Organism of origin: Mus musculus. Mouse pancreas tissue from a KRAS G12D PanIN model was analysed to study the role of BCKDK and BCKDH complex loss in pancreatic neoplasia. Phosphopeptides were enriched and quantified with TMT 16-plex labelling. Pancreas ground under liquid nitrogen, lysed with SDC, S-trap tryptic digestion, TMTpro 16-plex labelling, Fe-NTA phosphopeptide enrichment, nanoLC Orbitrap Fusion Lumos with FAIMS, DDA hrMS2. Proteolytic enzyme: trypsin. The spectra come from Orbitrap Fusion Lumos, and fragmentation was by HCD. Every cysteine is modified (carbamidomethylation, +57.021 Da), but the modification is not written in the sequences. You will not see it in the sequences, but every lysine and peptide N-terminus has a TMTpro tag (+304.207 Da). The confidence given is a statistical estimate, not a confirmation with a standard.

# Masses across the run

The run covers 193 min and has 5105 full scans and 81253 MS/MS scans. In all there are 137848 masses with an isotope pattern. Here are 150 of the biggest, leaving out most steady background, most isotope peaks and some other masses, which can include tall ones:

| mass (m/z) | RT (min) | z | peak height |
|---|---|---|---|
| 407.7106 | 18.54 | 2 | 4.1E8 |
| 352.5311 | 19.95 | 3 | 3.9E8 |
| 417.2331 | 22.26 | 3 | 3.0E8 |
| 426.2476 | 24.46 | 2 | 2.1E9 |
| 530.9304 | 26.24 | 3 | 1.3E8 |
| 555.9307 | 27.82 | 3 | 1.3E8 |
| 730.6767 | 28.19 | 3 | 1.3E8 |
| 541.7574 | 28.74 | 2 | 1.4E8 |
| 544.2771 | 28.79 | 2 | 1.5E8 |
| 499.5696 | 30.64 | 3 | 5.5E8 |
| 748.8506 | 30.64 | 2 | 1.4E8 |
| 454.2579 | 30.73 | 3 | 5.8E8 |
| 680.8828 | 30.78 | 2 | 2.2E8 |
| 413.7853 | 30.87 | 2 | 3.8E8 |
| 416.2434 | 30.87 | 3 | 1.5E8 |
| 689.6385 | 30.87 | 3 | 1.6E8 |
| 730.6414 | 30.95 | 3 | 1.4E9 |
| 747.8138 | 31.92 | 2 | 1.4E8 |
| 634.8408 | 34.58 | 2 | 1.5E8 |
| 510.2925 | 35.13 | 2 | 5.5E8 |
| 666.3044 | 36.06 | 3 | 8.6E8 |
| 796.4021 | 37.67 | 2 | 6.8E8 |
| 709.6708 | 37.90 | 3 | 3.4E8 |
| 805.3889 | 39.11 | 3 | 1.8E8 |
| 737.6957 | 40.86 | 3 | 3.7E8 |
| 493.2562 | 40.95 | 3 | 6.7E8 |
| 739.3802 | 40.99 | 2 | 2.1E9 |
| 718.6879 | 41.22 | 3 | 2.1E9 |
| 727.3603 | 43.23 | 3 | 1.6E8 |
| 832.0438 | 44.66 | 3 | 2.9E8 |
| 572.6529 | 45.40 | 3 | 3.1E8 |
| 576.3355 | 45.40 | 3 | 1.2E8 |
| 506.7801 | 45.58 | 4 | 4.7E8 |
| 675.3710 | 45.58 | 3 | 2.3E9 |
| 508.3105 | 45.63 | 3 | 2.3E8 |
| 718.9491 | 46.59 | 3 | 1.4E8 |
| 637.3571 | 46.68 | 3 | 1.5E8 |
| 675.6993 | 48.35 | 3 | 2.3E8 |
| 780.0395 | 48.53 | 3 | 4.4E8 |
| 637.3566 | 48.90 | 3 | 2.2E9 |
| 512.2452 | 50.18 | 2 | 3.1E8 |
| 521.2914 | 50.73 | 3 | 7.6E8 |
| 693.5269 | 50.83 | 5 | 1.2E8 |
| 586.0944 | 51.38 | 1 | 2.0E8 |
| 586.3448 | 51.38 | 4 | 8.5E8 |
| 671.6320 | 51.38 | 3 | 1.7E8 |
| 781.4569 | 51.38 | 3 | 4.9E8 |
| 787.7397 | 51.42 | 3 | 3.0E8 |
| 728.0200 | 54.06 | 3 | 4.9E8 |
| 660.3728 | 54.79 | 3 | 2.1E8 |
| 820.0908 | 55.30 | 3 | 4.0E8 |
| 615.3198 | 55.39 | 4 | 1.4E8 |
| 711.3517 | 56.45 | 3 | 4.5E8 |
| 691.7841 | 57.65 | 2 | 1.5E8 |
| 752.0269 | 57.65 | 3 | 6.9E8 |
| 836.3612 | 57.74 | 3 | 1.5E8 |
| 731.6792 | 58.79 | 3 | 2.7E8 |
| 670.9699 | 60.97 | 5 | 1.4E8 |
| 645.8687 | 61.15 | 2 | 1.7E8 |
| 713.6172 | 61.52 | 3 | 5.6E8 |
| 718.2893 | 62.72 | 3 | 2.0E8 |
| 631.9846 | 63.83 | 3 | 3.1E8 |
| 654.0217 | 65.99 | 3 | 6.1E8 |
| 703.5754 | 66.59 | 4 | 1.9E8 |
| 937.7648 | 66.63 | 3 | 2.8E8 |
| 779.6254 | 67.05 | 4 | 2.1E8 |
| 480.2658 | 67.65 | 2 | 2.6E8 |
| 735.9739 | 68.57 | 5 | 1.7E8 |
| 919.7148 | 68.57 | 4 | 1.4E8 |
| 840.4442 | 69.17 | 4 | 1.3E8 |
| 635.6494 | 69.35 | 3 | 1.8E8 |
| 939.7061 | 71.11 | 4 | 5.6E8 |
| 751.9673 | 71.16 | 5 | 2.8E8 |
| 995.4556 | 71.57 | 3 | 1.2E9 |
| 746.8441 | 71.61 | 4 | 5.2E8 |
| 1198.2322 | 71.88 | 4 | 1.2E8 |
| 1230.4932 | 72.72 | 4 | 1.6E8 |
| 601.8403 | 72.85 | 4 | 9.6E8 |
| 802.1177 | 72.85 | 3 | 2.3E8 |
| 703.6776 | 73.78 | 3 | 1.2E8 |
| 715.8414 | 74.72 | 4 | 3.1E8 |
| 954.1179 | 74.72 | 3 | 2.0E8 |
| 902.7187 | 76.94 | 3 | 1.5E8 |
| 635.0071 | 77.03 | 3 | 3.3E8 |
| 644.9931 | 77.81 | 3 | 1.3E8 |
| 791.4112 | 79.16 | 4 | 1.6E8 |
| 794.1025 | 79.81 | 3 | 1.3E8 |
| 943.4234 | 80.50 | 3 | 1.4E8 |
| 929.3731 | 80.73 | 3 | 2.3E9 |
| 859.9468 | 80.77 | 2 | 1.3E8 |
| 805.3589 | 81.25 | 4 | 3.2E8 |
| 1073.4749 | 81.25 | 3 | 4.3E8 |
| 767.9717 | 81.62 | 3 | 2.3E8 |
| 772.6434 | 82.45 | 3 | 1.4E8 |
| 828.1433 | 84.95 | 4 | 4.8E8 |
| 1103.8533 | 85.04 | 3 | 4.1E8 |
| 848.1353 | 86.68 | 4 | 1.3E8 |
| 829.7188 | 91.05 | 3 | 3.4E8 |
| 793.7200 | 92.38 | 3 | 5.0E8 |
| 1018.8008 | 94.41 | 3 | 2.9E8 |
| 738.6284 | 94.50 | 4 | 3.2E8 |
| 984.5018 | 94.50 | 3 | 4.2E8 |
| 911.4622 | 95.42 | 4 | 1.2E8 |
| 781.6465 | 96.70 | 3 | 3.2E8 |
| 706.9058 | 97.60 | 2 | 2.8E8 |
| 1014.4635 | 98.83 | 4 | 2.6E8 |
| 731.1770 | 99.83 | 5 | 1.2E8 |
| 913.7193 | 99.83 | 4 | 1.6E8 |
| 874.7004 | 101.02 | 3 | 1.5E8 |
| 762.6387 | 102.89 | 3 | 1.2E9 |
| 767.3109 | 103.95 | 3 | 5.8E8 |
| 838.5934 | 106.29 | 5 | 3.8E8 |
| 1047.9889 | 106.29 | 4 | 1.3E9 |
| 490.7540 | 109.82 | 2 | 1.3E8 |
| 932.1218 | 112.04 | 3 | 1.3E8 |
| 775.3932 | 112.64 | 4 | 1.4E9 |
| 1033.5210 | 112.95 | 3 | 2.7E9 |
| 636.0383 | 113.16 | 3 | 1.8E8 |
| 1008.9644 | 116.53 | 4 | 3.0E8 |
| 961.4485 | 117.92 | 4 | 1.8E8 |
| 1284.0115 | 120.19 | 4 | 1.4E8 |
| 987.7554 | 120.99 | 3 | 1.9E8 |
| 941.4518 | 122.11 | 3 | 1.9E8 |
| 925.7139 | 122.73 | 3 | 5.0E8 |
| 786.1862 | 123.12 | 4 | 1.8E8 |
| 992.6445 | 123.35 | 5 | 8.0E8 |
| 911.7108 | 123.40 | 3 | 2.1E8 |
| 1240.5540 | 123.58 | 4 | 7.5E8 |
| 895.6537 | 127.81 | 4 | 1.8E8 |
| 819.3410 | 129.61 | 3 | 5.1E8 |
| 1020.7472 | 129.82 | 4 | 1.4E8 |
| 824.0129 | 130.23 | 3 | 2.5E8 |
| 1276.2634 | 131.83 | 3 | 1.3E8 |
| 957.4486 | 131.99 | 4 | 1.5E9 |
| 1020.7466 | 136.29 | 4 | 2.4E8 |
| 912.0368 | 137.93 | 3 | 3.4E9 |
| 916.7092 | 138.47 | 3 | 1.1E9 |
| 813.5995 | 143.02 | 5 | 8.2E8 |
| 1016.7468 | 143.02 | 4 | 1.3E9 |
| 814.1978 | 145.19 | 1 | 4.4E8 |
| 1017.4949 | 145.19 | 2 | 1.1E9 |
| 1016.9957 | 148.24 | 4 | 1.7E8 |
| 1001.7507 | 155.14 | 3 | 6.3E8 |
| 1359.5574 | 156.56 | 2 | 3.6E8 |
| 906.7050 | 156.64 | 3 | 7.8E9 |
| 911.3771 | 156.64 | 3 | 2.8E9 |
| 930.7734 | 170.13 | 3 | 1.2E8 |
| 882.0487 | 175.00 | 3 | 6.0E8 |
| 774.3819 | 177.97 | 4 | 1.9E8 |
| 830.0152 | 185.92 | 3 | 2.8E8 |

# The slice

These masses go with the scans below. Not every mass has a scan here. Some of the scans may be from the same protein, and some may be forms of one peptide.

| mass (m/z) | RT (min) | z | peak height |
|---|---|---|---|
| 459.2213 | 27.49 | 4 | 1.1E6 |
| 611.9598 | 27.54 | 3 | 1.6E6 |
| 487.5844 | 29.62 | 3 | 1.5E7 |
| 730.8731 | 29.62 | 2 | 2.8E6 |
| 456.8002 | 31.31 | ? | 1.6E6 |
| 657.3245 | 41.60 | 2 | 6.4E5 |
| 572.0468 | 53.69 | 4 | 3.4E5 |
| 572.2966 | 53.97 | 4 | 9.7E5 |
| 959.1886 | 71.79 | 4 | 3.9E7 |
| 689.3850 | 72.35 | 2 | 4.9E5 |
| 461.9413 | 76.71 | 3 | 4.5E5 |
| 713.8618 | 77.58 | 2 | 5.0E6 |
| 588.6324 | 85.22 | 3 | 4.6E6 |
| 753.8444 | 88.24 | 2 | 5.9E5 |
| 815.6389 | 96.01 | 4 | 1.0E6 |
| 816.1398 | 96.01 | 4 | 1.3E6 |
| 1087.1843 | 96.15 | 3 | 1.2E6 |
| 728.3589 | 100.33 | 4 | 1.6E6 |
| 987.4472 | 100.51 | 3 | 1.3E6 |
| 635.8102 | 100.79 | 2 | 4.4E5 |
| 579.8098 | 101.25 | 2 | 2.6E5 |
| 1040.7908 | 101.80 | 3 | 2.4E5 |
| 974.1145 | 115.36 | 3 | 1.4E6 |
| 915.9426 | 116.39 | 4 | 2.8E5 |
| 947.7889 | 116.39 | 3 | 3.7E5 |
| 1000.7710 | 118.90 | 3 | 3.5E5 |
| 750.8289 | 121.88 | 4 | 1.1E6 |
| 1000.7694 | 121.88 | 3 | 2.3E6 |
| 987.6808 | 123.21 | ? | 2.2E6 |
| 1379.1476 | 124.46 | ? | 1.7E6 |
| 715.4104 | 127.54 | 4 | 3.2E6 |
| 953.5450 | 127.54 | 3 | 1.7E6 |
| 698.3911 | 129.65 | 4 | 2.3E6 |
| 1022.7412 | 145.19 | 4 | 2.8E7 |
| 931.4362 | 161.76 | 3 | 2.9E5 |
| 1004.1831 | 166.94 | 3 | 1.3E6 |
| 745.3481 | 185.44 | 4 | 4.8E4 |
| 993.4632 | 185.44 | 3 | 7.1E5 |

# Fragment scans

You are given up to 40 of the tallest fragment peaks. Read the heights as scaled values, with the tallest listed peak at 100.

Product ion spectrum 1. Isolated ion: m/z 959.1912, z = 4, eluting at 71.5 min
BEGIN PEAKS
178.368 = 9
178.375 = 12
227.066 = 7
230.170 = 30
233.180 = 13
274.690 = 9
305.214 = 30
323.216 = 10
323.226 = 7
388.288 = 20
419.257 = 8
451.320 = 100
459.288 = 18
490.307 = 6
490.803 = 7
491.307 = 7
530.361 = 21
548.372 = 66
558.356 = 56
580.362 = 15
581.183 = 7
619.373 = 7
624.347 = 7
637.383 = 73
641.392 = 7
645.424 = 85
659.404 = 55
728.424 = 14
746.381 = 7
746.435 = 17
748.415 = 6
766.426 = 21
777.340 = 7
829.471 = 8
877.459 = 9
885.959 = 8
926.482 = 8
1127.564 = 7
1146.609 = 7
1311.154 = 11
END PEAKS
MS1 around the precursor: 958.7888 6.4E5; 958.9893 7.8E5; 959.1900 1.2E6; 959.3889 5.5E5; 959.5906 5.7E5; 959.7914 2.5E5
Proposed peptide: NKEES[Phospho]S[Phospho]EDEEKES[Phospho]EEEQPPK - 70%
Protein: Protein DEK (Dek, Q7TNV0), if the peptide is right
Fragment assignments: 274.690 y2++, 305.214 cleaved tag, 323.216 y3++, 419.257 b1+, 451.320 y1+, 490.803 b3++, 491.307 b3++ isotope, 530.361 y2-H2O+, 548.372 y2+, 645.424 y3+

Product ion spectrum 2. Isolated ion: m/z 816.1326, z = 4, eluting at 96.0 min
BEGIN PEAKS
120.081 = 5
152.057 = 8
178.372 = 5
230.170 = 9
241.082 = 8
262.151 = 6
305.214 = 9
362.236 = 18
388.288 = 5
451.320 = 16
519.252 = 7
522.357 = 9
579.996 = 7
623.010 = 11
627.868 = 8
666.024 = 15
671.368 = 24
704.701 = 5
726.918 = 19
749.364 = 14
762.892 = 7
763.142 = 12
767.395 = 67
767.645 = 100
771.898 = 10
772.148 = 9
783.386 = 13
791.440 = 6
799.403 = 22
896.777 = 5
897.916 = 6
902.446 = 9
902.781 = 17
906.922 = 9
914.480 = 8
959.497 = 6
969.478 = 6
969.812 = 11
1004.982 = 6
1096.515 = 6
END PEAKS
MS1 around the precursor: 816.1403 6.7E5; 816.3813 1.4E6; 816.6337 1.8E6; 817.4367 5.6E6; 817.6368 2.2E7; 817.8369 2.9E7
Proposed peptide: GEEEPLVGS[Phospho]EDEAVETPTSDGPQ[Deamidated]AK with an M+1 precursor - 20% / GEEEPLVGSEDEAVET[Phospho]PTSDGPQAK with an M+2 precursor - 20% / GEEEPLVGS[Phospho]EDEAVETPTSDGPQAK with an M+2 precursor - 10% / GEEEPLVGSEDEAVETPTS[Phospho]DGPQAK with an M+2 precursor - 5%
Protein: Leukosialin (Spn, P15702), if the peptide is right
Fragment assignments under the best match: 305.214 cleaved tag, 362.236 b1+, 451.320 y1+, 522.357 y2+, 749.364 b4+, 959.497 b6+

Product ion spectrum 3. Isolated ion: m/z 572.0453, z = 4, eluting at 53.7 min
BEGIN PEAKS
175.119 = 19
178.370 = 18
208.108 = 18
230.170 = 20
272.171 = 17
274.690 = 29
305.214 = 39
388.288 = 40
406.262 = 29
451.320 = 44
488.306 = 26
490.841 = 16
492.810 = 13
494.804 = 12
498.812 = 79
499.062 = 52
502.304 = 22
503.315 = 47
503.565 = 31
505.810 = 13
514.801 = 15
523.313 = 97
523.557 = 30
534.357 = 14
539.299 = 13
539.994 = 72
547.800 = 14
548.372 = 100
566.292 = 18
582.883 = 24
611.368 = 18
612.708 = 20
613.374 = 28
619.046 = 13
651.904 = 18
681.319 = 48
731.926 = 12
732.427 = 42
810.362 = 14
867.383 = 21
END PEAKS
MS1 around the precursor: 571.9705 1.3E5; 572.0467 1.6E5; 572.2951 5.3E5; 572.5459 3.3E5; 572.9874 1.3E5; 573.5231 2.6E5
Proposed peptide: TCDEGSS[Phospho]PSKPK - 80% / TCDEGS[Phospho]SPSKPK - 15%
The site of the modification is ambiguous.
Protein: NK-tumor recognition protein (Nktr, P30415)
Fragment assignments under the best match: 274.690 y2++, 305.214 cleaved tag, 406.262 b1+, 451.320 y1+, 490.841 y3++, 534.357 y4++, 548.372 y2+, 566.292 b2+, 582.883 y5++, 681.319 b3+, 810.362 b4+, 867.383 b5+

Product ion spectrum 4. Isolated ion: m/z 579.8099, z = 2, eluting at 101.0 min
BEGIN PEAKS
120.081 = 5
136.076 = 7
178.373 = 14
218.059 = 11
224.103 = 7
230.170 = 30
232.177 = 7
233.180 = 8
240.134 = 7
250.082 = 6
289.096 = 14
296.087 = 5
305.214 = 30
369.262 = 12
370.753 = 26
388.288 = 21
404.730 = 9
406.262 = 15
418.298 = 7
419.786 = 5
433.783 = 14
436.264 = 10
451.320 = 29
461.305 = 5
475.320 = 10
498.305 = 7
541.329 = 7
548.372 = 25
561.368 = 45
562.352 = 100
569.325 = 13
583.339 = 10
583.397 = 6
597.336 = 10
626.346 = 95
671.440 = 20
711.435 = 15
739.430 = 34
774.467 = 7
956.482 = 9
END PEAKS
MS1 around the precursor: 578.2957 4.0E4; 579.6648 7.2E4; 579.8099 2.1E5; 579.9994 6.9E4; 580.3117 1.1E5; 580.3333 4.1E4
Proposed peptide: TYGICGAI - 95%
Protein: Small ribosomal subunit protein eS21 (Rps21, Q9CQR2)
Fragment assignments: 136.076 immonium Y, 289.096 int CGA, 305.214 cleaved tag, 406.262 b1+, 541.329 a2+, 569.325 b2+, 626.346 b3+, 711.435 a4+, 739.430 b4+, 956.482 b6+

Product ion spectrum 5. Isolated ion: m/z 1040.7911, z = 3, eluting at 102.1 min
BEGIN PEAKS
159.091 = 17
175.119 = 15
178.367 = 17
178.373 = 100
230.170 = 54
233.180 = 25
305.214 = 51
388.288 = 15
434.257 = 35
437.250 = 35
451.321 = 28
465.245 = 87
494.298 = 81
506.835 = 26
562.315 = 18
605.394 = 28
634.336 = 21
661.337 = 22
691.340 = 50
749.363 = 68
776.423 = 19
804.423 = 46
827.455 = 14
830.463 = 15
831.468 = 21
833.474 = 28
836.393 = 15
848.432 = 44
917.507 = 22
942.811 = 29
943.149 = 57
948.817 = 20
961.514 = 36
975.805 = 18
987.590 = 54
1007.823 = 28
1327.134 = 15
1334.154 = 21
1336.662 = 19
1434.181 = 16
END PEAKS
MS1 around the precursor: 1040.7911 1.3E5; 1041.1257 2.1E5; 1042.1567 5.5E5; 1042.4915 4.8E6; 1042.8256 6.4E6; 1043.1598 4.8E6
Proposed peptide: CPEILS[Phospho]DES[Phospho]S[Phospho]SDEDEKK - 25% / CPEILS[Phospho]DES[Phospho]SS[Phospho]DEDEKK - 25% / CPEILS[Phospho]DESS[Phospho]S[Phospho]DEDEKK - 20% / CPEILSDES[Phospho]S[Phospho]S[Phospho]DEDEKK - 10%
The site of the modification is ambiguous.
Protein: Protein DEK (Dek, Q7TNV0), if the peptide is right
Fragment assignments under the best match: 305.214 cleaved tag, 437.250 a1+, 451.321 y1+, 465.245 b1+, 506.835 y3++, 691.340 b3+, 776.423 a4+, 804.423 b4+, 917.507 b5+

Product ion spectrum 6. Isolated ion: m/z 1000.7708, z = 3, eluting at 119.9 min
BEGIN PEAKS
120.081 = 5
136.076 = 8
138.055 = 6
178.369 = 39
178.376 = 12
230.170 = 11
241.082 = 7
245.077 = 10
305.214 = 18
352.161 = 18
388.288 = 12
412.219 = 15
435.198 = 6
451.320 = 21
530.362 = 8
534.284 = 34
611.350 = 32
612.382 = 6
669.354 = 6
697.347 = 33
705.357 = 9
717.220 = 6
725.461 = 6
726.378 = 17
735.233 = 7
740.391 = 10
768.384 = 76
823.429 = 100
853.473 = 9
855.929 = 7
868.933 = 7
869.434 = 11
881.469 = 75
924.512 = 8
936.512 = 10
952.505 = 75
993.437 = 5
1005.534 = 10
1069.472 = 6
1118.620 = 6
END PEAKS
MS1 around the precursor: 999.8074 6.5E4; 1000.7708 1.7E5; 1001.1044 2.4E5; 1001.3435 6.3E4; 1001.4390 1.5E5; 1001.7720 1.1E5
Proposed peptide: GGDYALAPGS[Phospho]QTS[Phospho]DLS[Phospho]LPDCK - 55% / GGDYALAPGS[Phospho]QT[Phospho]SDLS[Phospho]LPDCK - 30% / GGDYALAPGSQT[Phospho]S[Phospho]DLS[Phospho]LPDCK - 15%
The site of the modification is ambiguous.
Protein: H-2 class I histocompatibility antigen, K-Q alpha chain (H2-K1, P14428)
Fragment assignments under the best match: 136.076 immonium Y, 305.214 cleaved tag, 412.219 y4++, 451.320 y1+, 534.284 b3+, 611.350 y2+, 669.354 a4+, 697.347 b4+, 726.378 y3+, 740.391 a5+, 768.384 b5+, 823.429 y4+, 853.473 a6+, 881.469 b6+, 924.512 a7+, 936.512 y5+, 952.505 b7+, 1005.534 y6-H3PO4+, 1118.620 y7-H3PO4+

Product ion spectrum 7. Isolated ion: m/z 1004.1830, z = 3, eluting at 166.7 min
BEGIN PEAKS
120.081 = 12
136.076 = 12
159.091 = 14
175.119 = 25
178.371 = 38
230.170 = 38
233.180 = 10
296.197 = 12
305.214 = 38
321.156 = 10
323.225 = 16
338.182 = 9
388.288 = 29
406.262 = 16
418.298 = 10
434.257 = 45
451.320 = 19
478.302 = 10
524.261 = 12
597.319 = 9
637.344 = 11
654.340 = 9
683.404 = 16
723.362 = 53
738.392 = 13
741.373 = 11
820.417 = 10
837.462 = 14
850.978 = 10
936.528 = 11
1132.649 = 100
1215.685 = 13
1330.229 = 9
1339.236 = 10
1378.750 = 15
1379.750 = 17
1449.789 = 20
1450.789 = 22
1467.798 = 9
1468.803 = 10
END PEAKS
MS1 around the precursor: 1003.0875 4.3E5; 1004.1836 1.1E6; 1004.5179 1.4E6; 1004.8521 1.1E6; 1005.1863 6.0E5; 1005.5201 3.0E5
Proposed peptide: EYGS[Phospho]PLKAYT[Phospho]PVVVTLWYR - 99%
Protein: Cyclin-dependent kinase 11B (Cdk11b, P24788)
Fragment assignments: 136.076 immonium Y, 159.091 immonium W, 175.119 y1+, 296.197 int PVV, 305.214 cleaved tag, 321.156 y2-NH3+, 338.182 y2+, 406.262 a1+, 434.257 b1+, 524.261 y3+, 597.319 b2+, 637.344 y4+, 654.340 b3+, 683.404 b7-H3PO4++, 723.362 b4-H3PO4+, 738.392 y5+, 820.417 b5-H3PO4+, 837.462 y6+, 936.528 y7+, 1132.649 y9+, 1215.685 y10-H3PO4+, 1378.750 y11-H3PO4+, 1379.750 y11-H3PO4+ isotope, 1449.789 y12-H3PO4+, 1450.789 y12-H3PO4+ isotope

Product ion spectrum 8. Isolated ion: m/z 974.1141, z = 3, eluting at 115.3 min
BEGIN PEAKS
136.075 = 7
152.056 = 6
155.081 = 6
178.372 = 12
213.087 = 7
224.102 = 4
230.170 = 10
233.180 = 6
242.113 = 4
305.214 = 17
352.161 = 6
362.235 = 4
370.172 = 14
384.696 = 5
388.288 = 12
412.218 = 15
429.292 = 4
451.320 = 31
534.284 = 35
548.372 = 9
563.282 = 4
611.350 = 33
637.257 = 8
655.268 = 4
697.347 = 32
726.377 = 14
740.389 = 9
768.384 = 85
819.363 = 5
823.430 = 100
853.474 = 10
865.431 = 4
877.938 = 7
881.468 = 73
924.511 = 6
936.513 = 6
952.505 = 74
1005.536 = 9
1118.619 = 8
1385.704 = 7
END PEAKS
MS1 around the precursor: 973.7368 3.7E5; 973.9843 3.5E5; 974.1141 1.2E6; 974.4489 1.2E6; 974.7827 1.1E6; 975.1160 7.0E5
Proposed peptide: GGDYALAPGS[Phospho]QTSDLS[Phospho]LPDCK - 55% / GGDYALAPGSQTS[Phospho]DLS[Phospho]LPDCK - 30% / GGDYALAPGSQT[Phospho]SDLS[Phospho]LPDCK - 15%
The site of the modification is ambiguous.
Protein: H-2 class I histocompatibility antigen, K-Q alpha chain (H2-K1, P14428)
Fragment assignments under the best match: 136.075 immonium Y, 155.081 int PG, 213.087 int PD, 305.214 cleaved tag, 362.235 b1+, 412.218 y4++, 451.320 y1+, 534.284 b3+, 611.350 y2+, 697.347 b4+, 726.377 y3+, 740.389 a5+, 768.384 b5+, 823.430 y4+, 853.474 a6+, 881.468 b6+, 924.511 a7+, 936.513 y5+, 952.505 b7+, 1005.536 y6-H3PO4+, 1118.619 y7-H3PO4+

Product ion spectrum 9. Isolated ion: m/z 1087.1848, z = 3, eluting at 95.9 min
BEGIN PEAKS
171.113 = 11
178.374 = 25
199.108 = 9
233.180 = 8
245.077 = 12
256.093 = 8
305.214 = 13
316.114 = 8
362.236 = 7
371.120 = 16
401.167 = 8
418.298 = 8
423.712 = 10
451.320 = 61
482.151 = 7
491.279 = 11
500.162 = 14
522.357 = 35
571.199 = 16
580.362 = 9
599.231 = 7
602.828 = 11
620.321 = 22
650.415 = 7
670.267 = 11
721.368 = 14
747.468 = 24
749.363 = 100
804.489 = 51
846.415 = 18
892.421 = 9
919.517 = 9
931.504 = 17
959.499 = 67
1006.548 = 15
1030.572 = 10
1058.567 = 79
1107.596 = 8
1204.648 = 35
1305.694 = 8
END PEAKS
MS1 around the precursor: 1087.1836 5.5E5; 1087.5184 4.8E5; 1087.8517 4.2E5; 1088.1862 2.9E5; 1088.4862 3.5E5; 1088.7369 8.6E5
Proposed peptide: GEEEPLVGS[Phospho]EDEAVETPTSDGPQAK - 90% / GEEEPLVGSEDEAVET[Phospho]PTSDGPQAK - 10%
The site of the modification is ambiguous.
Protein: Leukosialin (Spn, P15702)
Fragment assignments under the best match: 171.113 int AV, 199.108 int TP, 245.077 int ED, 305.214 cleaved tag, 316.114 int DEA, 362.236 b1+, 401.167 int PTSD, 451.320 y1+, 491.279 b2+, 522.357 y2+, 602.828 y9++, 620.321 b3+, 650.415 y3+, 721.368 a4+, 747.468 y4+, 749.363 b4+, 804.489 y5+, 846.415 b5+, 919.517 y6+, 931.504 a6+, 959.499 b6+, 1006.548 y7+, 1030.572 a7+, 1058.567 b7+, 1107.596 y8+, 1204.648 y9+, 1305.694 y10+

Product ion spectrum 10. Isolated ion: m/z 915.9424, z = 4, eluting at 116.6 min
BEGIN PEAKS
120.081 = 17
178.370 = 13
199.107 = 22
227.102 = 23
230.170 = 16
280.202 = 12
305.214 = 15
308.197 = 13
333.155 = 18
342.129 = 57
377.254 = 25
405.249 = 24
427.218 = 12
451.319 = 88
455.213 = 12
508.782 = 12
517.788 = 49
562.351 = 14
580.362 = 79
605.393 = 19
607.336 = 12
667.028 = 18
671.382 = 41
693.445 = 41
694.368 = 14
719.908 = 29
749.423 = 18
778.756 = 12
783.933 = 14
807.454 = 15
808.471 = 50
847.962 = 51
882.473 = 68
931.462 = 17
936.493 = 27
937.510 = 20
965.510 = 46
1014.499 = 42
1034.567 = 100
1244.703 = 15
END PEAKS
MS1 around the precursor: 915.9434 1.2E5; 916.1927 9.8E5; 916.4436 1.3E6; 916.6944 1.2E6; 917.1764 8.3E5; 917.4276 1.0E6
Proposed peptide: YSESRSSLDYSSDSDQSHVQVYSAPEK with an M+1 precursor - 25% / YSESRSSLDYSSDSDQ[Deamidated]SHVQVYSAPEK - 10% / YSESRSSLDYSSDSDQSHVQ[Deamidated]VYSAPEK - 10%
Either deamidation, or the instrument picked a heavier isotope.
Protein: NK-tumor recognition protein (Nktr, P30415), if the peptide is right
Fragment assignments under the best match: 305.214 cleaved tag, 451.319 y1+, 562.351 y2-H2O+, 580.362 y2+, 931.462 y14-NH3++, 1014.499 b6+

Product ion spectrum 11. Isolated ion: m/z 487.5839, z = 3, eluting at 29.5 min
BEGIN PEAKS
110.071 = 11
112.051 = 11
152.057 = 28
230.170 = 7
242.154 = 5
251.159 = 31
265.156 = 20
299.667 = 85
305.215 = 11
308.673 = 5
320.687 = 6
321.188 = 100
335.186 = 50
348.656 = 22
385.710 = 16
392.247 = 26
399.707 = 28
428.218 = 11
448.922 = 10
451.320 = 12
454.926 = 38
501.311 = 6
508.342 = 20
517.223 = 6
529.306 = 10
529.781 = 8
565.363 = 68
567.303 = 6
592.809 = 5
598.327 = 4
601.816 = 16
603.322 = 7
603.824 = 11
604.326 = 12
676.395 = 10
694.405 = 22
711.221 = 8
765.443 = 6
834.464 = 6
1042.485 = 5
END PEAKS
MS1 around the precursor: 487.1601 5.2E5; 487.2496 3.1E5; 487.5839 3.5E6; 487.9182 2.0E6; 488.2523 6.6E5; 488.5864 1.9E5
Proposed peptide: SHS[Phospho]AEGGK - 99%
Protein: Cyclin-dependent kinase 11B (Cdk11b, P24788)
Fragment assignments: 110.071 immonium H, 265.156 b2++, 299.667 b3-H3PO4++, 305.215 cleaved tag, 335.186 b4-H3PO4++, 348.656 b3++, 392.247 b1+, 399.707 b5-H3PO4++, 428.218 b6-H3PO4++, 451.320 y1+, 454.926 p-H3PO4+++, 501.311 a2+, 508.342 y2+, 529.306 b2+, 565.363 y3+, 598.327 b3-H3PO4+, 676.395 y4-H2O+, 694.405 y4+, 765.443 y5+, 834.464 y6-H3PO4+

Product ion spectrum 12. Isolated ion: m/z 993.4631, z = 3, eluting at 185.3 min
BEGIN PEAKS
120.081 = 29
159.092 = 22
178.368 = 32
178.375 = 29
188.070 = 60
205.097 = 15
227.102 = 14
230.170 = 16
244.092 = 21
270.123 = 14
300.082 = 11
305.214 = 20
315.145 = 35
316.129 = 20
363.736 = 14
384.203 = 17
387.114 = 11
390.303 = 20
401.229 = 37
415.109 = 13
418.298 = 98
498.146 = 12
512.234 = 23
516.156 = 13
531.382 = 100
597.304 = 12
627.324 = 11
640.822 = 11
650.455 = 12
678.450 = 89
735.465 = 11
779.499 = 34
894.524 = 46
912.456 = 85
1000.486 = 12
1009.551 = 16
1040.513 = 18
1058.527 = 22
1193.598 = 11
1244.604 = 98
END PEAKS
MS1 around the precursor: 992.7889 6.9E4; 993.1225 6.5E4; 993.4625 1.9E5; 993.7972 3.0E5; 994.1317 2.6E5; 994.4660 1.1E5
Proposed peptide: LLFTDDS[Phospho]DSENLPFRPEGLDQW - 85%
Protein: Peptide YY (Pyy, Q9EPS2)
Fragment assignments: 120.081 immonium F, 159.092 immonium W, 205.097 y1+, 227.102 int PE, 244.092 int EN, 305.214 cleaved tag, 315.145 y2-H2O+, 316.129 y2-NH3+, 390.303 a1+, 401.229 int PFR, 418.298 b1+, 512.234 int PEGLD, 531.382 b2+, 627.324 int PFRPE, 650.455 a3+, 678.450 b3+, 779.499 b4+, 894.524 b5+, 1000.486 y8+, 1009.551 b6+, 1193.598 b8-H3PO4+, 1244.604 y10+

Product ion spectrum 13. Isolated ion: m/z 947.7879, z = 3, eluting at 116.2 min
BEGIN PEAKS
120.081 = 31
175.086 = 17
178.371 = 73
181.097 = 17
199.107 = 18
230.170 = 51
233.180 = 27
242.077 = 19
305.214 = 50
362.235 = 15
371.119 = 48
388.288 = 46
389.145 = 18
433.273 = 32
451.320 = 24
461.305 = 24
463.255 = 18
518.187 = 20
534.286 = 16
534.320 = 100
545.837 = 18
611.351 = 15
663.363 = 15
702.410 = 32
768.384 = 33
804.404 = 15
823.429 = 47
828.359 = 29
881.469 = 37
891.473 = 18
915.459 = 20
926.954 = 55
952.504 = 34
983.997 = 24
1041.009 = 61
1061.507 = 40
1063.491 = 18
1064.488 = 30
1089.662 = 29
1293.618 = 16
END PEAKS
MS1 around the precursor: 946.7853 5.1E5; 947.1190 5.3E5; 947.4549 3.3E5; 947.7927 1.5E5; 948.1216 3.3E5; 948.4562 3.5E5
Proposed peptide: GGDYALAPGS[Phospho]Q[Deamidated]TSDLSLPDCK - 60% / GGDYALAPGSQTSDLS[Phospho]LPDCK with an M+1 precursor - 10%
Protein: H-2 class I histocompatibility antigen, K-Q alpha chain (H2-K1, P14428), if the peptide is right
Fragment assignments under the best match: 305.214 cleaved tag, 362.235 b1+, 451.320 y1+, 534.286 b3+, 611.351 y2+, 768.384 b5+, 823.429 y4+, 881.469 b6+, 952.504 b7+, 1064.488 y17-NH3++

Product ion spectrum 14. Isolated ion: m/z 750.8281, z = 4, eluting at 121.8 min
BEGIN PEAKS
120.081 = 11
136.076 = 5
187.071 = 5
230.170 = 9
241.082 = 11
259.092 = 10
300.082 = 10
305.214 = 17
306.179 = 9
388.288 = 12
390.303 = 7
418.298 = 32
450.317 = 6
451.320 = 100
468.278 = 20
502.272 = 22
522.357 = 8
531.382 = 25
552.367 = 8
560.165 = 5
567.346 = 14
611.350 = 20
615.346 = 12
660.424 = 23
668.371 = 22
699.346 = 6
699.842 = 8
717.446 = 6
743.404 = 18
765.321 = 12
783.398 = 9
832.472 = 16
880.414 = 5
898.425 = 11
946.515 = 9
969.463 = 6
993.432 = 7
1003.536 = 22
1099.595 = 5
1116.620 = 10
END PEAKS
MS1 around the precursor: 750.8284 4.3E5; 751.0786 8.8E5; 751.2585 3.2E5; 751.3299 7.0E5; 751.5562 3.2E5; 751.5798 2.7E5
Proposed peptide: ILEGDNGLDS[Phospho]DMEEEADDGCK - 99%
Protein: Caspase activity and apoptosis inhibitor 1 (Caap1, Q8VDY9)
Fragment assignments: 187.071 int EG, 241.082 int EE-H2O, 259.092 int EE, 305.214 cleaved tag, 306.179 y2++, 390.303 a1+, 418.298 b1+, 451.320 y1+, 531.382 b2+, 611.350 y2+, 660.424 b3+, 668.371 y3+, 717.446 b4+, 783.398 y4+, 832.472 b5+, 880.414 y5-H2O+, 898.425 y5+, 946.515 b6+, 969.463 y6+, 1003.536 b7+, 1099.595 b8-NH3+, 1116.620 b8+

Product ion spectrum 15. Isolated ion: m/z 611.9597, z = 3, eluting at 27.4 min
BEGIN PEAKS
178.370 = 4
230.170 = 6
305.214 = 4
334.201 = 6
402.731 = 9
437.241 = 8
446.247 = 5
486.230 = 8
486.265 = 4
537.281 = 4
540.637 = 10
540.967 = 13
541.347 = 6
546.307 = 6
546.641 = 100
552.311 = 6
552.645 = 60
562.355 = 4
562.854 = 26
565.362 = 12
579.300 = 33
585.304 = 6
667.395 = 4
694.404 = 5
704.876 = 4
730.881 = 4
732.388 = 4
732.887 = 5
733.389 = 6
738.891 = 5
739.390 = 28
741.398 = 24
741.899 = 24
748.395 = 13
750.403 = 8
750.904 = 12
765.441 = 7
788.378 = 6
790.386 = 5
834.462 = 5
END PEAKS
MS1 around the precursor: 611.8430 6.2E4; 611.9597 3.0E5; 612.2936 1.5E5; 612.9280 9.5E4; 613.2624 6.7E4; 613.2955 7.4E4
Relative to scan 11, the neutral mass is about 373.13 Da heavier. Recurring here: scan 11's y3+, y4+ and y5+.
Proposed peptide: HRS[Phospho]HS[Phospho]AEGGK - 99%
Protein: Cyclin-dependent kinase 11B (Cdk11b, P24788)
Fragment assignments: 305.214 cleaved tag, 334.201 b3-H3PO4++, 402.731 b4-H3PO4++, 486.230 b5-H3PO4++, 486.265 y7-H3PO4++, 565.362 y3+, 579.300 p-H3PO4+++, 667.395 b3-H3PO4+, 694.404 y4+, 765.441 y5+, 834.462 y6-H3PO4+

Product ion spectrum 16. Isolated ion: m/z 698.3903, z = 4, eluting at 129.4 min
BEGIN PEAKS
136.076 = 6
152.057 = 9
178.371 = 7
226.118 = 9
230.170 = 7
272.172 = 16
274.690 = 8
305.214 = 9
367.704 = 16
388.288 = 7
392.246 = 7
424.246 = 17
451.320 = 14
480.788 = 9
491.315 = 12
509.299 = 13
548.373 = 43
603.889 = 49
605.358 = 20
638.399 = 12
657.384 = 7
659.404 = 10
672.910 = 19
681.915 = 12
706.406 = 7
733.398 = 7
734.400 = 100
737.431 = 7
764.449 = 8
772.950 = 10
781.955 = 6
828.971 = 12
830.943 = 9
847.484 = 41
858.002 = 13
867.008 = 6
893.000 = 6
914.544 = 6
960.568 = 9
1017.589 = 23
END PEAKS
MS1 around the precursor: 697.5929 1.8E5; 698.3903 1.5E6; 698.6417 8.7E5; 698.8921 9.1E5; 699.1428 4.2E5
Proposed peptide: SVNEILGLAESS[Phospho]PKEPK - 98%
Protein: Caspase activity and apoptosis inhibitor 1 (Caap1, Q8VDY9)
Fragment assignments: 274.690 y2++, 305.214 cleaved tag, 392.246 b1+, 451.320 y1+, 491.315 b2+, 548.373 y2+, 603.889 y5++, 605.358 b3+, 638.399 y6-H3PO4++, 659.404 y3-H2O+, 681.915 y7-H3PO4++, 706.406 a4+, 734.400 b4+, 781.955 y9-H3PO4++, 830.943 y9++, 847.484 b5+, 867.008 y11-H3PO4++, 960.568 b6+, 1017.589 b7+

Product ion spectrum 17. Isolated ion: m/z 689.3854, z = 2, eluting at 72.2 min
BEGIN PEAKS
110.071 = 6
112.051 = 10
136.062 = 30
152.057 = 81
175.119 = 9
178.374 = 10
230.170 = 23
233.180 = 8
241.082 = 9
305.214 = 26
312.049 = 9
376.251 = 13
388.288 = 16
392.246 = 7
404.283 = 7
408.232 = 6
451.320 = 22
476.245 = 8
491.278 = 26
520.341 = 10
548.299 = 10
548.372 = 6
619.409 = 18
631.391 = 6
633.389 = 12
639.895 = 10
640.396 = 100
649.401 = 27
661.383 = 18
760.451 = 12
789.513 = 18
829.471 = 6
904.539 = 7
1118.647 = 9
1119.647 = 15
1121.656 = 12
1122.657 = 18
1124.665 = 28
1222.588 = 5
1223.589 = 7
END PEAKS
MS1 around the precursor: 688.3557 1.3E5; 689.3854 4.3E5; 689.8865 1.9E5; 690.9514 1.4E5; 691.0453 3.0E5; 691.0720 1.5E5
Proposed peptide: ADGIVS[Phospho]K - 99%
Protein: Small ribosomal subunit protein eS21 (Rps21, Q9CQR2)
Fragment assignments: 305.214 cleaved tag, 376.251 b1+, 451.320 y1+, 491.278 b2+, 520.341 y2-H3PO4+, 548.299 b3+, 619.409 y3-H3PO4+, 633.389 a4+, 640.396 p-H3PO4++, 661.383 b4+, 760.451 b5+, 789.513 y5-H3PO4+, 829.471 b6-H3PO4+, 904.539 y6-H3PO4+

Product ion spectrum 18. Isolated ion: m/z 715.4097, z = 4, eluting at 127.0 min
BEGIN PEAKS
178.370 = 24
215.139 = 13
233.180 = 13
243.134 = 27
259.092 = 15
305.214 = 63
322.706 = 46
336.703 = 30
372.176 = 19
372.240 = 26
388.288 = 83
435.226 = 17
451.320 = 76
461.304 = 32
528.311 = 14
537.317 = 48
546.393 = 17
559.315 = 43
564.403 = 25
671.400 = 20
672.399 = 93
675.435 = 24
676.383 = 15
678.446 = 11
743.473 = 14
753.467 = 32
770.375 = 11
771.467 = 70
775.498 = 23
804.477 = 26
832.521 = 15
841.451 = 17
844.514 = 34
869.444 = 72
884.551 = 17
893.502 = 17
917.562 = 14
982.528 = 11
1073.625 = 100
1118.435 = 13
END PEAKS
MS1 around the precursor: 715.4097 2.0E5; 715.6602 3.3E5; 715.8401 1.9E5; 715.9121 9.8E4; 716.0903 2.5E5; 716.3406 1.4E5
Proposed peptide: QGS[Phospho]LVLEELKPGSGPNLK - 99%
Protein: Leukosialin (Spn, P15702)
Fragment assignments: 215.139 int LE-CO, 243.134 int LE, 259.092 int EE, 305.214 cleaved tag, 372.176 int LEE, 451.320 y1+, 528.311 y8-H2O++, 537.317 y8++, 546.393 y2-H2O+, 559.315 b3-H3PO4+, 564.403 y2+, 672.399 b4-H3PO4+, 675.435 int ELK, 678.446 y3+, 753.467 y9++, 770.375 b4+, 771.467 b5-H3PO4+, 775.498 y4+, 804.477 int EELK, 832.521 y5+, 841.451 a5+, 844.514 b10-H3PO4++, 869.444 b5+, 884.551 b6-H3PO4+, 893.502 b10++, 982.528 b6+, 1073.625 y8+

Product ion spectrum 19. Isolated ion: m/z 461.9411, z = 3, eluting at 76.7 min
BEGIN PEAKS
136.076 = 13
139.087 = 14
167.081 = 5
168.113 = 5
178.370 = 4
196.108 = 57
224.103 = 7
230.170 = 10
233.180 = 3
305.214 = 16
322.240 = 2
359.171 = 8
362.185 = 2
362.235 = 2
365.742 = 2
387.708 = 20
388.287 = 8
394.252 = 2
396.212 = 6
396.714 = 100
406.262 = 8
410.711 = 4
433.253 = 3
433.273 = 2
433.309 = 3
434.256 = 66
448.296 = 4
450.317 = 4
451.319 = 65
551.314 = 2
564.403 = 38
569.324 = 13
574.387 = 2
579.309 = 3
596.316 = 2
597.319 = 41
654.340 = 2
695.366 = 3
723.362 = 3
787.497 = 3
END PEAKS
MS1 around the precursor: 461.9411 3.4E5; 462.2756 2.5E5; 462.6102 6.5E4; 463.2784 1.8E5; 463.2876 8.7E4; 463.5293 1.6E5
Relative to scan 7, the neutral mass is about 1626.73 Da lighter. Recurring here: scan 7's b1+, b2+ and b3+.
Proposed peptide: EYGS[Dehydrated]PLK - 90%
Protein: Cyclin-dependent kinase 11B (Cdk11b, P24788)
Fragment assignments: 136.076 immonium Y, 139.087 int S[Dehydrated]P-CO, 167.081 int S[Dehydrated]P, 224.103 int GS[Dehydrated]P, 305.214 cleaved tag, 365.742 y4++, 394.252 y5++, 406.262 a1+, 433.309 y1-H2O+, 434.256 b1+, 451.319 y1+, 564.403 y2+, 569.324 a2+, 579.309 b2-H2O+, 597.319 b2+, 654.340 b3+, 695.366 a4+, 723.362 b4+, 787.497 y5+

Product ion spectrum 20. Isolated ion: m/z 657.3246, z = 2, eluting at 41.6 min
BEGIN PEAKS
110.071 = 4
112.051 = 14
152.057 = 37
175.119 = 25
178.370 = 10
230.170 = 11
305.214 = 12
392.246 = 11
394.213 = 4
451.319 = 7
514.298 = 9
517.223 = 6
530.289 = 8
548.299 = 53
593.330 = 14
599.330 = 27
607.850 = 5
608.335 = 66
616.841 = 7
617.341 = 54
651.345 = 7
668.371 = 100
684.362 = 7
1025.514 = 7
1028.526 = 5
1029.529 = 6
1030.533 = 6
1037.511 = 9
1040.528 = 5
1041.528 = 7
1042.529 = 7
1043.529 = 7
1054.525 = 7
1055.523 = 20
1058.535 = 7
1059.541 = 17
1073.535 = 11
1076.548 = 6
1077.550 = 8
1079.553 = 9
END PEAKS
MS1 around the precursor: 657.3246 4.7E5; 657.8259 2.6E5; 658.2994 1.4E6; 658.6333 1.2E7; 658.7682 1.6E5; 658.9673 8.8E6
Proposed peptide: SSS[Phospho]PGPIER - 80% / SS[Phospho]SPGPIER - 15%
The site of the modification is ambiguous.
Protein: Predicted gene 7694 (Gm7694, J3QNH8)
Fragment assignments under the best match: 175.119 y1+, 305.214 cleaved tag, 392.246 b1+, 514.298 y4+, 548.299 b3-H3PO4+, 608.335 p-H3PO4++, 651.345 y6-NH3+, 668.371 y6+

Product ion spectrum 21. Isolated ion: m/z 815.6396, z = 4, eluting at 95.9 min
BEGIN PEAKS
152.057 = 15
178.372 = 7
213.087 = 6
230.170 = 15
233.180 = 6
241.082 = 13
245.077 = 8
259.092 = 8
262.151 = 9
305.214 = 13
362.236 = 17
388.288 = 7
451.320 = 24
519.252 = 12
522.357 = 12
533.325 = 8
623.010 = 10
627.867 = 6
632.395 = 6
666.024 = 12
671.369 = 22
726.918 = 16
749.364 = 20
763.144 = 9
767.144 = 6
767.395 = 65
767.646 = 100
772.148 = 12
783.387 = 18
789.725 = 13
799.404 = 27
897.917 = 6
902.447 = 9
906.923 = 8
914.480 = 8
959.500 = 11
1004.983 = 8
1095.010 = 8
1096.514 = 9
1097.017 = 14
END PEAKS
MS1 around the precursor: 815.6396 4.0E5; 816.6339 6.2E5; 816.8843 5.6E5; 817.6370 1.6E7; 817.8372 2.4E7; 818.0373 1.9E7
Proposed peptide: GEEEPLVGSEDEAVET[Phospho]PTSDGPQAK - 30% / GEEEPLVGS[Phospho]EDEAVETPTSDGPQAK - 15% / GEEEPLVGSEDEAVETPTS[Phospho]DGPQAK - 10% / GEEEPLVGSEDEAVETPT[Phospho]SDGPQAK - 5%
The site of the modification is ambiguous.
Protein: Leukosialin (Spn, P15702), if the peptide is right
Fragment assignments under the best match: 305.214 cleaved tag, 362.236 b1+, 451.320 y1+, 522.357 y2+, 749.364 b4+, 959.500 b6+

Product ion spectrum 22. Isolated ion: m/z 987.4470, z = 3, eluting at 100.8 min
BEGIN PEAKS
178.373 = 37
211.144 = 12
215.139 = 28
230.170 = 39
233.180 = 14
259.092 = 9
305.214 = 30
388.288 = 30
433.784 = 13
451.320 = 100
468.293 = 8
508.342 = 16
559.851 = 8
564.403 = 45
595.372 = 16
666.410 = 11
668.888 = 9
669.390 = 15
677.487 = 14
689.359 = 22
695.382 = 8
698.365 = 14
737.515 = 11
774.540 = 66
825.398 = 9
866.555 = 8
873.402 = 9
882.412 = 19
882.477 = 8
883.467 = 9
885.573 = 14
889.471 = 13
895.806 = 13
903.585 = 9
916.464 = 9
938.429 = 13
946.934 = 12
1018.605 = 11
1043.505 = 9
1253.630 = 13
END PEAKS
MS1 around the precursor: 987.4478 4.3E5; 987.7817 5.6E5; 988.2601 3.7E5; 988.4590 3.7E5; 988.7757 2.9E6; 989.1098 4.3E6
Proposed peptide: KES[Phospho]ESEDS[Phospho]S[Phospho]DDEPLIK - 80% / KESES[Phospho]EDS[Phospho]S[Phospho]DDEPLIK - 5% / KES[Phospho]ES[Phospho]EDS[Phospho]SDDEPLIK - 5%
The site of the modification is ambiguous.
Protein: Protein DEK (Dek, Q7TNV0)
Fragment assignments under the best match: 211.144 int PL, 305.214 cleaved tag, 433.784 b2++, 451.320 y1+, 468.293 b3-H3PO4++, 564.403 y2+, 677.487 y3+, 698.365 b7-H3PO4++, 737.515 b1+, 774.540 y4+, 866.555 b2+, 885.573 y5-H2O+, 903.585 y5+, 1018.605 y6+

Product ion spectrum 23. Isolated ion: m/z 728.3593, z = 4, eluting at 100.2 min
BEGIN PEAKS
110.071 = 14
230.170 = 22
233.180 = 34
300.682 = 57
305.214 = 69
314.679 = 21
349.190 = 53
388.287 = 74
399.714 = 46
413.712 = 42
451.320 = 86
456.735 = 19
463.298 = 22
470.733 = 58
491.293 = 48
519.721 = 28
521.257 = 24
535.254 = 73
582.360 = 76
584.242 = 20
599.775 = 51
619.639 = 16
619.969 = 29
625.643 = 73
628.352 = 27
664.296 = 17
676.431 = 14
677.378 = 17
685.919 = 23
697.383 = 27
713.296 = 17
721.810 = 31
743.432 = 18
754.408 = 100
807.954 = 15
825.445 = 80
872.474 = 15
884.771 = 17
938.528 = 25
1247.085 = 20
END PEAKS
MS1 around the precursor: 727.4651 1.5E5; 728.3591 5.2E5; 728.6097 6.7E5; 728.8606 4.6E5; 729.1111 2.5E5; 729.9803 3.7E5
Proposed peptide: unknown

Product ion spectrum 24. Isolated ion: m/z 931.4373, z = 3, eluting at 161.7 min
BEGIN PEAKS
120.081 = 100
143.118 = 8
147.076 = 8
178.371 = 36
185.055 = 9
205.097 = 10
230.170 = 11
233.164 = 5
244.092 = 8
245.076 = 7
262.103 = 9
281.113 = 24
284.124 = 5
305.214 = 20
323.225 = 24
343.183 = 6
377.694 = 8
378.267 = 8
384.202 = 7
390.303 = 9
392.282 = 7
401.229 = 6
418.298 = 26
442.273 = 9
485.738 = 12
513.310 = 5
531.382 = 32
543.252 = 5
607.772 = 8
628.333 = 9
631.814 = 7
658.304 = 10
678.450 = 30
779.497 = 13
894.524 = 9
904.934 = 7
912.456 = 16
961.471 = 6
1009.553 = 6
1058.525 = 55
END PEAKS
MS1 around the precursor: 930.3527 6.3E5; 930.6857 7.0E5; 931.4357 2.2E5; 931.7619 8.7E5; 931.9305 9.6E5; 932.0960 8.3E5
Compared with scan 12, this peptide measures about 186.08 Da lighter. Recurring here: that scan's b1+, b2+, b3+, b4+, b5+ and b6+. Shifted by that mass: scan 12's y10+ to 1058.525 (y9+ here).
Proposed peptide: LLFTDDS[Phospho]DSENLPFRPEGLDQ - 55% / LLFTDDSDS[Phospho]ENLPFRPEGLDQ - 45%
The site of the modification is ambiguous.
Protein: Peptide YY (Pyy, Q9EPS2)
Fragment assignments under the best match: 120.081 immonium F, 147.076 y1+, 244.092 y2-H2O+, 245.076 y2-NH3+, 262.103 y2+, 284.124 int PEG, 305.214 cleaved tag, 390.303 a1+, 401.229 int PFR, 418.298 b1+, 531.382 b2+, 658.304 y6+, 678.450 b3+, 779.497 b4+, 894.524 b5+, 961.471 y8+, 1009.553 b6+, 1058.525 y9+

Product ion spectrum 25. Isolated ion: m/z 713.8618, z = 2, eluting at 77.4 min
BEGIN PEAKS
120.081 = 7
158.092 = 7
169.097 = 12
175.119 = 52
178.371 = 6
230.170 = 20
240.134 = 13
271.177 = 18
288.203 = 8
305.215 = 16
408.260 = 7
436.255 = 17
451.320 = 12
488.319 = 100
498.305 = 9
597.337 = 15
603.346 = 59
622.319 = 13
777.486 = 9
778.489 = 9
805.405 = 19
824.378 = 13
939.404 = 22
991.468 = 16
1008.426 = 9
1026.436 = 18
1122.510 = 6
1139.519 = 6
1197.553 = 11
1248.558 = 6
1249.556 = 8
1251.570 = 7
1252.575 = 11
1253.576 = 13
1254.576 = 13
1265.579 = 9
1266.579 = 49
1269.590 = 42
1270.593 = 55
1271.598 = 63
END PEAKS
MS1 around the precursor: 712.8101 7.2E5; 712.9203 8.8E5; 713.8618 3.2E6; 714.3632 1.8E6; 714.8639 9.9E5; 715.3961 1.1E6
Proposed peptide: MGESDDSILR - 99%
Protein: Small ribosomal subunit protein eS21 (Rps21, Q9CQR2)
Fragment assignments: 158.092 y1-NH3+, 175.119 y1+, 271.177 y2-NH3+, 288.203 y2+, 305.215 cleaved tag, 408.260 a1+, 436.255 b1+, 488.319 y4+, 603.346 y5+, 622.319 b3+, 805.405 y7+, 824.378 b5+, 939.404 b6+, 991.468 y9+, 1008.426 b7-H2O+, 1026.436 b7+, 1139.519 b8+

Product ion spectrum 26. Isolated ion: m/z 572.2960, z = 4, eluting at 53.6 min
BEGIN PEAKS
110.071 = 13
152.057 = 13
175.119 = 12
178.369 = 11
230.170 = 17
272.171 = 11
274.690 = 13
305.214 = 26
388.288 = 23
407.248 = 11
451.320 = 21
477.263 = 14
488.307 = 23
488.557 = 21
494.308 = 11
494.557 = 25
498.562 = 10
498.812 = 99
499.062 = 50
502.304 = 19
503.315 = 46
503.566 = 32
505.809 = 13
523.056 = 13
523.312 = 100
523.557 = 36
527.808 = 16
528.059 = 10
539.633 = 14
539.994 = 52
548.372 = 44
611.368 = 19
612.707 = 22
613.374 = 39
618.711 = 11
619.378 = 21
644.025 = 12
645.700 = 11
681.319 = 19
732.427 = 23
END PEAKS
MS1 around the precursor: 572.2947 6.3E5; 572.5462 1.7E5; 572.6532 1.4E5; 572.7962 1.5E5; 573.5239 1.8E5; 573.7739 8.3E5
Proposed peptide: unidentified

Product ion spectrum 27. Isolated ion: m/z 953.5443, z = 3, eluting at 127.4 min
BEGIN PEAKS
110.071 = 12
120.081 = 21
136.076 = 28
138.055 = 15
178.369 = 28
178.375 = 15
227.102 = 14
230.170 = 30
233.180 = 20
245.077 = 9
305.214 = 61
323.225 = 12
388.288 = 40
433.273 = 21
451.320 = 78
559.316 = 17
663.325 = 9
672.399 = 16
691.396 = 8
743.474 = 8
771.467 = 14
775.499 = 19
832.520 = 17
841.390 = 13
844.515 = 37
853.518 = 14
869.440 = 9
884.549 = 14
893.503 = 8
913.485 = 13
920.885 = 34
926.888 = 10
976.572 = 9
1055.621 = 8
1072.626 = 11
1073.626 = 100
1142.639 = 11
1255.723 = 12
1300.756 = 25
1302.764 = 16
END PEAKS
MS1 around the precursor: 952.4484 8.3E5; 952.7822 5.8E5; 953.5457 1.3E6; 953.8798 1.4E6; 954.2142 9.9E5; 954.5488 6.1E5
Same neutral mass as scan 18, in a different charge state and at about the same time. Shared peaks include scan 18's b5+, b10++, y1+, y4+, y5+ and y8+.
Proposed peptide: QGS[Phospho]LVLEELKPGSGPNLK - 99%
Protein: Leukosialin (Spn, P15702)
Fragment assignments: 305.214 cleaved tag, 433.273 b1+, 451.320 y1+, 559.316 b3-H3PO4+, 672.399 b4-H3PO4+, 771.467 b5-H3PO4+, 775.499 y4+, 832.520 y5+, 844.515 b10-H3PO4++, 869.440 b5+, 884.549 b6-H3PO4+, 893.503 b10++, 920.885 p-H3PO4+++, 976.572 y7+, 1055.621 y8-H2O+, 1073.626 y8+, 1142.639 b8-H3PO4+, 1255.723 b9-H3PO4+

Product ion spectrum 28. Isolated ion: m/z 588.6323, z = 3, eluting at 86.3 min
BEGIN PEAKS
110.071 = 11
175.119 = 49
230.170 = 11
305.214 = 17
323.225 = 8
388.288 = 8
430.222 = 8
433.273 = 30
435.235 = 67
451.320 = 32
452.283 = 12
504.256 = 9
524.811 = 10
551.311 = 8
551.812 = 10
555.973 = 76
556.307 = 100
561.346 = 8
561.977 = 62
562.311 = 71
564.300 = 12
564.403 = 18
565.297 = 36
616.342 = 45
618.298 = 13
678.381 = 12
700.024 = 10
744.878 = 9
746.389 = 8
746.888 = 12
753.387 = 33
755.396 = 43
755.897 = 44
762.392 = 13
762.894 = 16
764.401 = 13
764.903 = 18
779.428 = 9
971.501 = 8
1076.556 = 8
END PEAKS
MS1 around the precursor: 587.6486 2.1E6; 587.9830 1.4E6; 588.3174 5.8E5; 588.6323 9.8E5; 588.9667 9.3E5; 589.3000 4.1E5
Proposed peptide: MEITIRNS[Phospho]PYR - 99%
Protein: Cyclin-dependent kinase 11B (Cdk11b, P24788)
Fragment assignments: 175.119 y1+, 305.214 cleaved tag, 435.235 y3+, 504.256 y4-H3PO4+, 524.811 b6++, 551.311 y9-H3PO4++, 551.812 y9-H3PO4++ isotope, 555.973 p-H3PO4+++, 556.307 p-H3PO4+++ isotope, 565.297 b2+, 616.342 b8-H3PO4++, 618.298 y5-H3PO4+, 678.381 b3+, 779.428 b4+

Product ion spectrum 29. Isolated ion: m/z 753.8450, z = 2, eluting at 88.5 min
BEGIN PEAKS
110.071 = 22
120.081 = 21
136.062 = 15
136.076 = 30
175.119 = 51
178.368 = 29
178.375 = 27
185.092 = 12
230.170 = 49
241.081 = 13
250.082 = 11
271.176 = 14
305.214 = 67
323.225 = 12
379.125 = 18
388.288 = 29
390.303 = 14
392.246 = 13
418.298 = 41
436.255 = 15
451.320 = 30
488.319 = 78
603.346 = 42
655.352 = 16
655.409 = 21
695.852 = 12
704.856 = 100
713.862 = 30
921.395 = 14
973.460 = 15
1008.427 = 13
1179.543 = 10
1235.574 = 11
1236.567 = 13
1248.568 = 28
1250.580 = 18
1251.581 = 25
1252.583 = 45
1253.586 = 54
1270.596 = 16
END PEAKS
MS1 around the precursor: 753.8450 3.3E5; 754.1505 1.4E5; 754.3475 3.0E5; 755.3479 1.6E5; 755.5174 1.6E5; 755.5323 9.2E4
Against scan 25, this peptide measures about 79.97 Da heavier. Recurring here: scan 25's b1+, y1+, y4+ and y5+.
Proposed peptide: MGES[Phospho]DDSILR - 99%
Protein: Small ribosomal subunit protein eS21 (Rps21, Q9CQR2)
Fragment assignments: 175.119 y1+, 271.176 y2-NH3+, 305.214 cleaved tag, 436.255 b1+, 488.319 y4+, 603.346 y5+, 704.856 p-H3PO4++, 921.395 b6-H3PO4+, 973.460 y9-H3PO4+, 1008.427 b7-H3PO4+

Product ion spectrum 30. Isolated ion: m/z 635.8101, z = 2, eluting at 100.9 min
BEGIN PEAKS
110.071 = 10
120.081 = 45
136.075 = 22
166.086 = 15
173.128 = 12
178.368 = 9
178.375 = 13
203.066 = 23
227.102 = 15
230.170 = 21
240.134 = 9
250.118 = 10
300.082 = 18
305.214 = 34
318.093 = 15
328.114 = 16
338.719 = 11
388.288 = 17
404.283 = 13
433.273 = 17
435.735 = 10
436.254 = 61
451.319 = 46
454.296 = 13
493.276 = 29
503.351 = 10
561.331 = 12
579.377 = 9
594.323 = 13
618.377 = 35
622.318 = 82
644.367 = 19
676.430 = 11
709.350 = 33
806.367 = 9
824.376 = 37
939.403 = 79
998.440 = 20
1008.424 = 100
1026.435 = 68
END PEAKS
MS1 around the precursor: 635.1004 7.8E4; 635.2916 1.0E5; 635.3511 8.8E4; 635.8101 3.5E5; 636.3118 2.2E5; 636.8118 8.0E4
Against scan 25, this peptide measures about 156.10 Da lighter. Recurring here: that scan's b1+, b3+, b5+, b6+ and b7+.
Proposed peptide: MGESDDSIL - 99%
Protein: Small ribosomal subunit protein eS21 (Rps21, Q9CQR2)
Fragment assignments: 203.066 int SD, 300.082 int SDD-H2O, 305.214 cleaved tag, 318.093 int SDD, 436.254 b1+, 493.276 b2+, 594.323 a3+, 622.318 b3+, 709.350 b4+, 806.367 b5-H2O+, 824.376 b5+, 939.403 b6+, 998.440 a7+, 1008.424 b7-H2O+, 1026.435 b7+

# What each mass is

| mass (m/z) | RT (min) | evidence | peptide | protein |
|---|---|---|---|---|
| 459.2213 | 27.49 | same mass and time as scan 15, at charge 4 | HRS[Phospho]HS[Phospho]AEGGK | Cdk11b |
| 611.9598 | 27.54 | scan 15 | HRS[Phospho]HS[Phospho]AEGGK | Cdk11b |
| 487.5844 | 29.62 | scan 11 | SHS[Phospho]AEGGK | Cdk11b |
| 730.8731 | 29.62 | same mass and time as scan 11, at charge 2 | SHS[Phospho]AEGGK | Cdk11b |
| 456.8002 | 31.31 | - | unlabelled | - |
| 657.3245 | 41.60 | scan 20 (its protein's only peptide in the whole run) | SSS[Phospho]PGPIER (site uncertain) | Predicted gene 7694 (J3QNH8) (rests on one peptide) |
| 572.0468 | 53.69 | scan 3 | TCDEGSS[Phospho]PSKPK (site uncertain) | Nktr |
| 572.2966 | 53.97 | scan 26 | unlabelled | - |
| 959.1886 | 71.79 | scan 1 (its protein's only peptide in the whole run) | NKEES[Phospho]S[Phospho]EDEEKES[Phospho]EEEQPPK (uncertain) | Dek, if the peptide is right (rests on one peptide) |
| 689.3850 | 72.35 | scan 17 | ADGIVS[Phospho]K | Rps21 |
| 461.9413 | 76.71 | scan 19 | EYGS[Dehydrated]PLK | Cdk11b |
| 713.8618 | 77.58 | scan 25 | MGESDDSILR | Rps21 |
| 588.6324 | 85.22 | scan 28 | MEITIRNS[Phospho]PYR | Cdk11b |
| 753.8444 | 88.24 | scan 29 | MGES[Phospho]DDSILR | Rps21 |
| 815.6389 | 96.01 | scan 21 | GEEEPLVGSEDEAVET[Phospho]PTSDGPQAK (only a guess) | Spn, if the peptide is right |
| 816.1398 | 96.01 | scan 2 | GEEEPLVGS[Phospho]EDEAVETPTSDGPQ[Deamidated]AK with an M+1 precursor (only a guess) | Spn, if the peptide is right |
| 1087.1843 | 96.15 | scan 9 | GEEEPLVGS[Phospho]EDEAVETPTSDGPQAK (site uncertain) | Spn |
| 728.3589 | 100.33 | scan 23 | unlabelled | - |
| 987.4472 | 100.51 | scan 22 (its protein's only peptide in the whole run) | KES[Phospho]ESEDS[Phospho]S[Phospho]DDEPLIK (site uncertain) | Dek (rests on one peptide) |
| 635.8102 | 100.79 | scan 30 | MGESDDSIL | Rps21 |
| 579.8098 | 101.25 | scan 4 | TYGICGAI | Rps21 |
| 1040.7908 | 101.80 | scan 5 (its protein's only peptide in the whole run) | CPEILS[Phospho]DES[Phospho]S[Phospho]SDEDEKK (only a guess) | Dek, if the peptide is right (rests on one peptide) |
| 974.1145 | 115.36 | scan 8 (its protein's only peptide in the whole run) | GGDYALAPGS[Phospho]QTSDLS[Phospho]LPDCK (site uncertain) | H2-K1 (rests on one peptide) |
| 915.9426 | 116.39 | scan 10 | YSESRSSLDYSSDSDQSHVQVYSAPEK with an M+1 precursor (only a guess) | Nktr, if the peptide is right |
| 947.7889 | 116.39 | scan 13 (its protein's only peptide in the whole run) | GGDYALAPGS[Phospho]Q[Deamidated]TSDLSLPDCK (uncertain) | H2-K1, if the peptide is right (rests on one peptide) |
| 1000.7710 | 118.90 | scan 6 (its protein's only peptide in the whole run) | GGDYALAPGS[Phospho]QTS[Phospho]DLS[Phospho]LPDCK (site uncertain) | H2-K1 (rests on one peptide) |
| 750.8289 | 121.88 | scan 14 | ILEGDNGLDS[Phospho]DMEEEADDGCK | Caap1 |
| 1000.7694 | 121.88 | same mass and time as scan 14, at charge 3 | ILEGDNGLDS[Phospho]DMEEEADDGCK | Caap1 |
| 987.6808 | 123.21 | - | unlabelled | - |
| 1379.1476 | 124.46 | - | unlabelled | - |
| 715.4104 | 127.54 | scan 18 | QGS[Phospho]LVLEELKPGSGPNLK | Spn |
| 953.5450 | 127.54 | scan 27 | QGS[Phospho]LVLEELKPGSGPNLK | Spn |
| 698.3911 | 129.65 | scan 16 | SVNEILGLAESS[Phospho]PKEPK | Caap1 |
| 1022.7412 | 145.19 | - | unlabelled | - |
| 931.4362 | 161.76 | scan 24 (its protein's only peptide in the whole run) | LLFTDDS[Phospho]DSENLPFRPEGLDQ (site uncertain) | Pyy (rests on one peptide) |
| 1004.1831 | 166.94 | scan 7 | EYGS[Phospho]PLKAYT[Phospho]PVVVTLWYR | Cdk11b |
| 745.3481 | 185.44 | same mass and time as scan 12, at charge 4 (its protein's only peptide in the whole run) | LLFTDDS[Phospho]DSENLPFRPEGLDQW | Pyy (rests on one peptide) |
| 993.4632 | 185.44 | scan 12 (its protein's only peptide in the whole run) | LLFTDDS[Phospho]DSENLPFRPEGLDQW | Pyy (rests on one peptide) |

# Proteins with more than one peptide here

- Scans 4, 17, 25, 29 and 30: 4 peptides of Small ribosomal subunit protein eS21 (Rps21, Q9CQR2). These scans cover residues 52-59, 62-71 and 75-81 of its 83 residues.
- Scans 7, 11, 15, 19 and 28: 5 peptides of Cyclin-dependent kinase 11B (Cdk11b, P24788). These scans cover residues 58-68, 111-120 and 575-593 of its 784 residues.
- Scans 9, 18 and 27: 2 peptides of Leukosialin (Spn, P15702). These scans cover residues 345-387 of its 395 residues. Scans 2 and 21 may belong here too.
- Scans 12 and 24: 2 peptides of Peptide YY (Pyy, Q9EPS2). These scans cover residues 77-98 of its 98 residues.
- Scans 14 and 16: 2 peptides of Caspase activity and apoptosis inhibitor 1 (Caap1, Q8VDY9). These scans cover residues 174-194 and 296-312 of its 356 residues.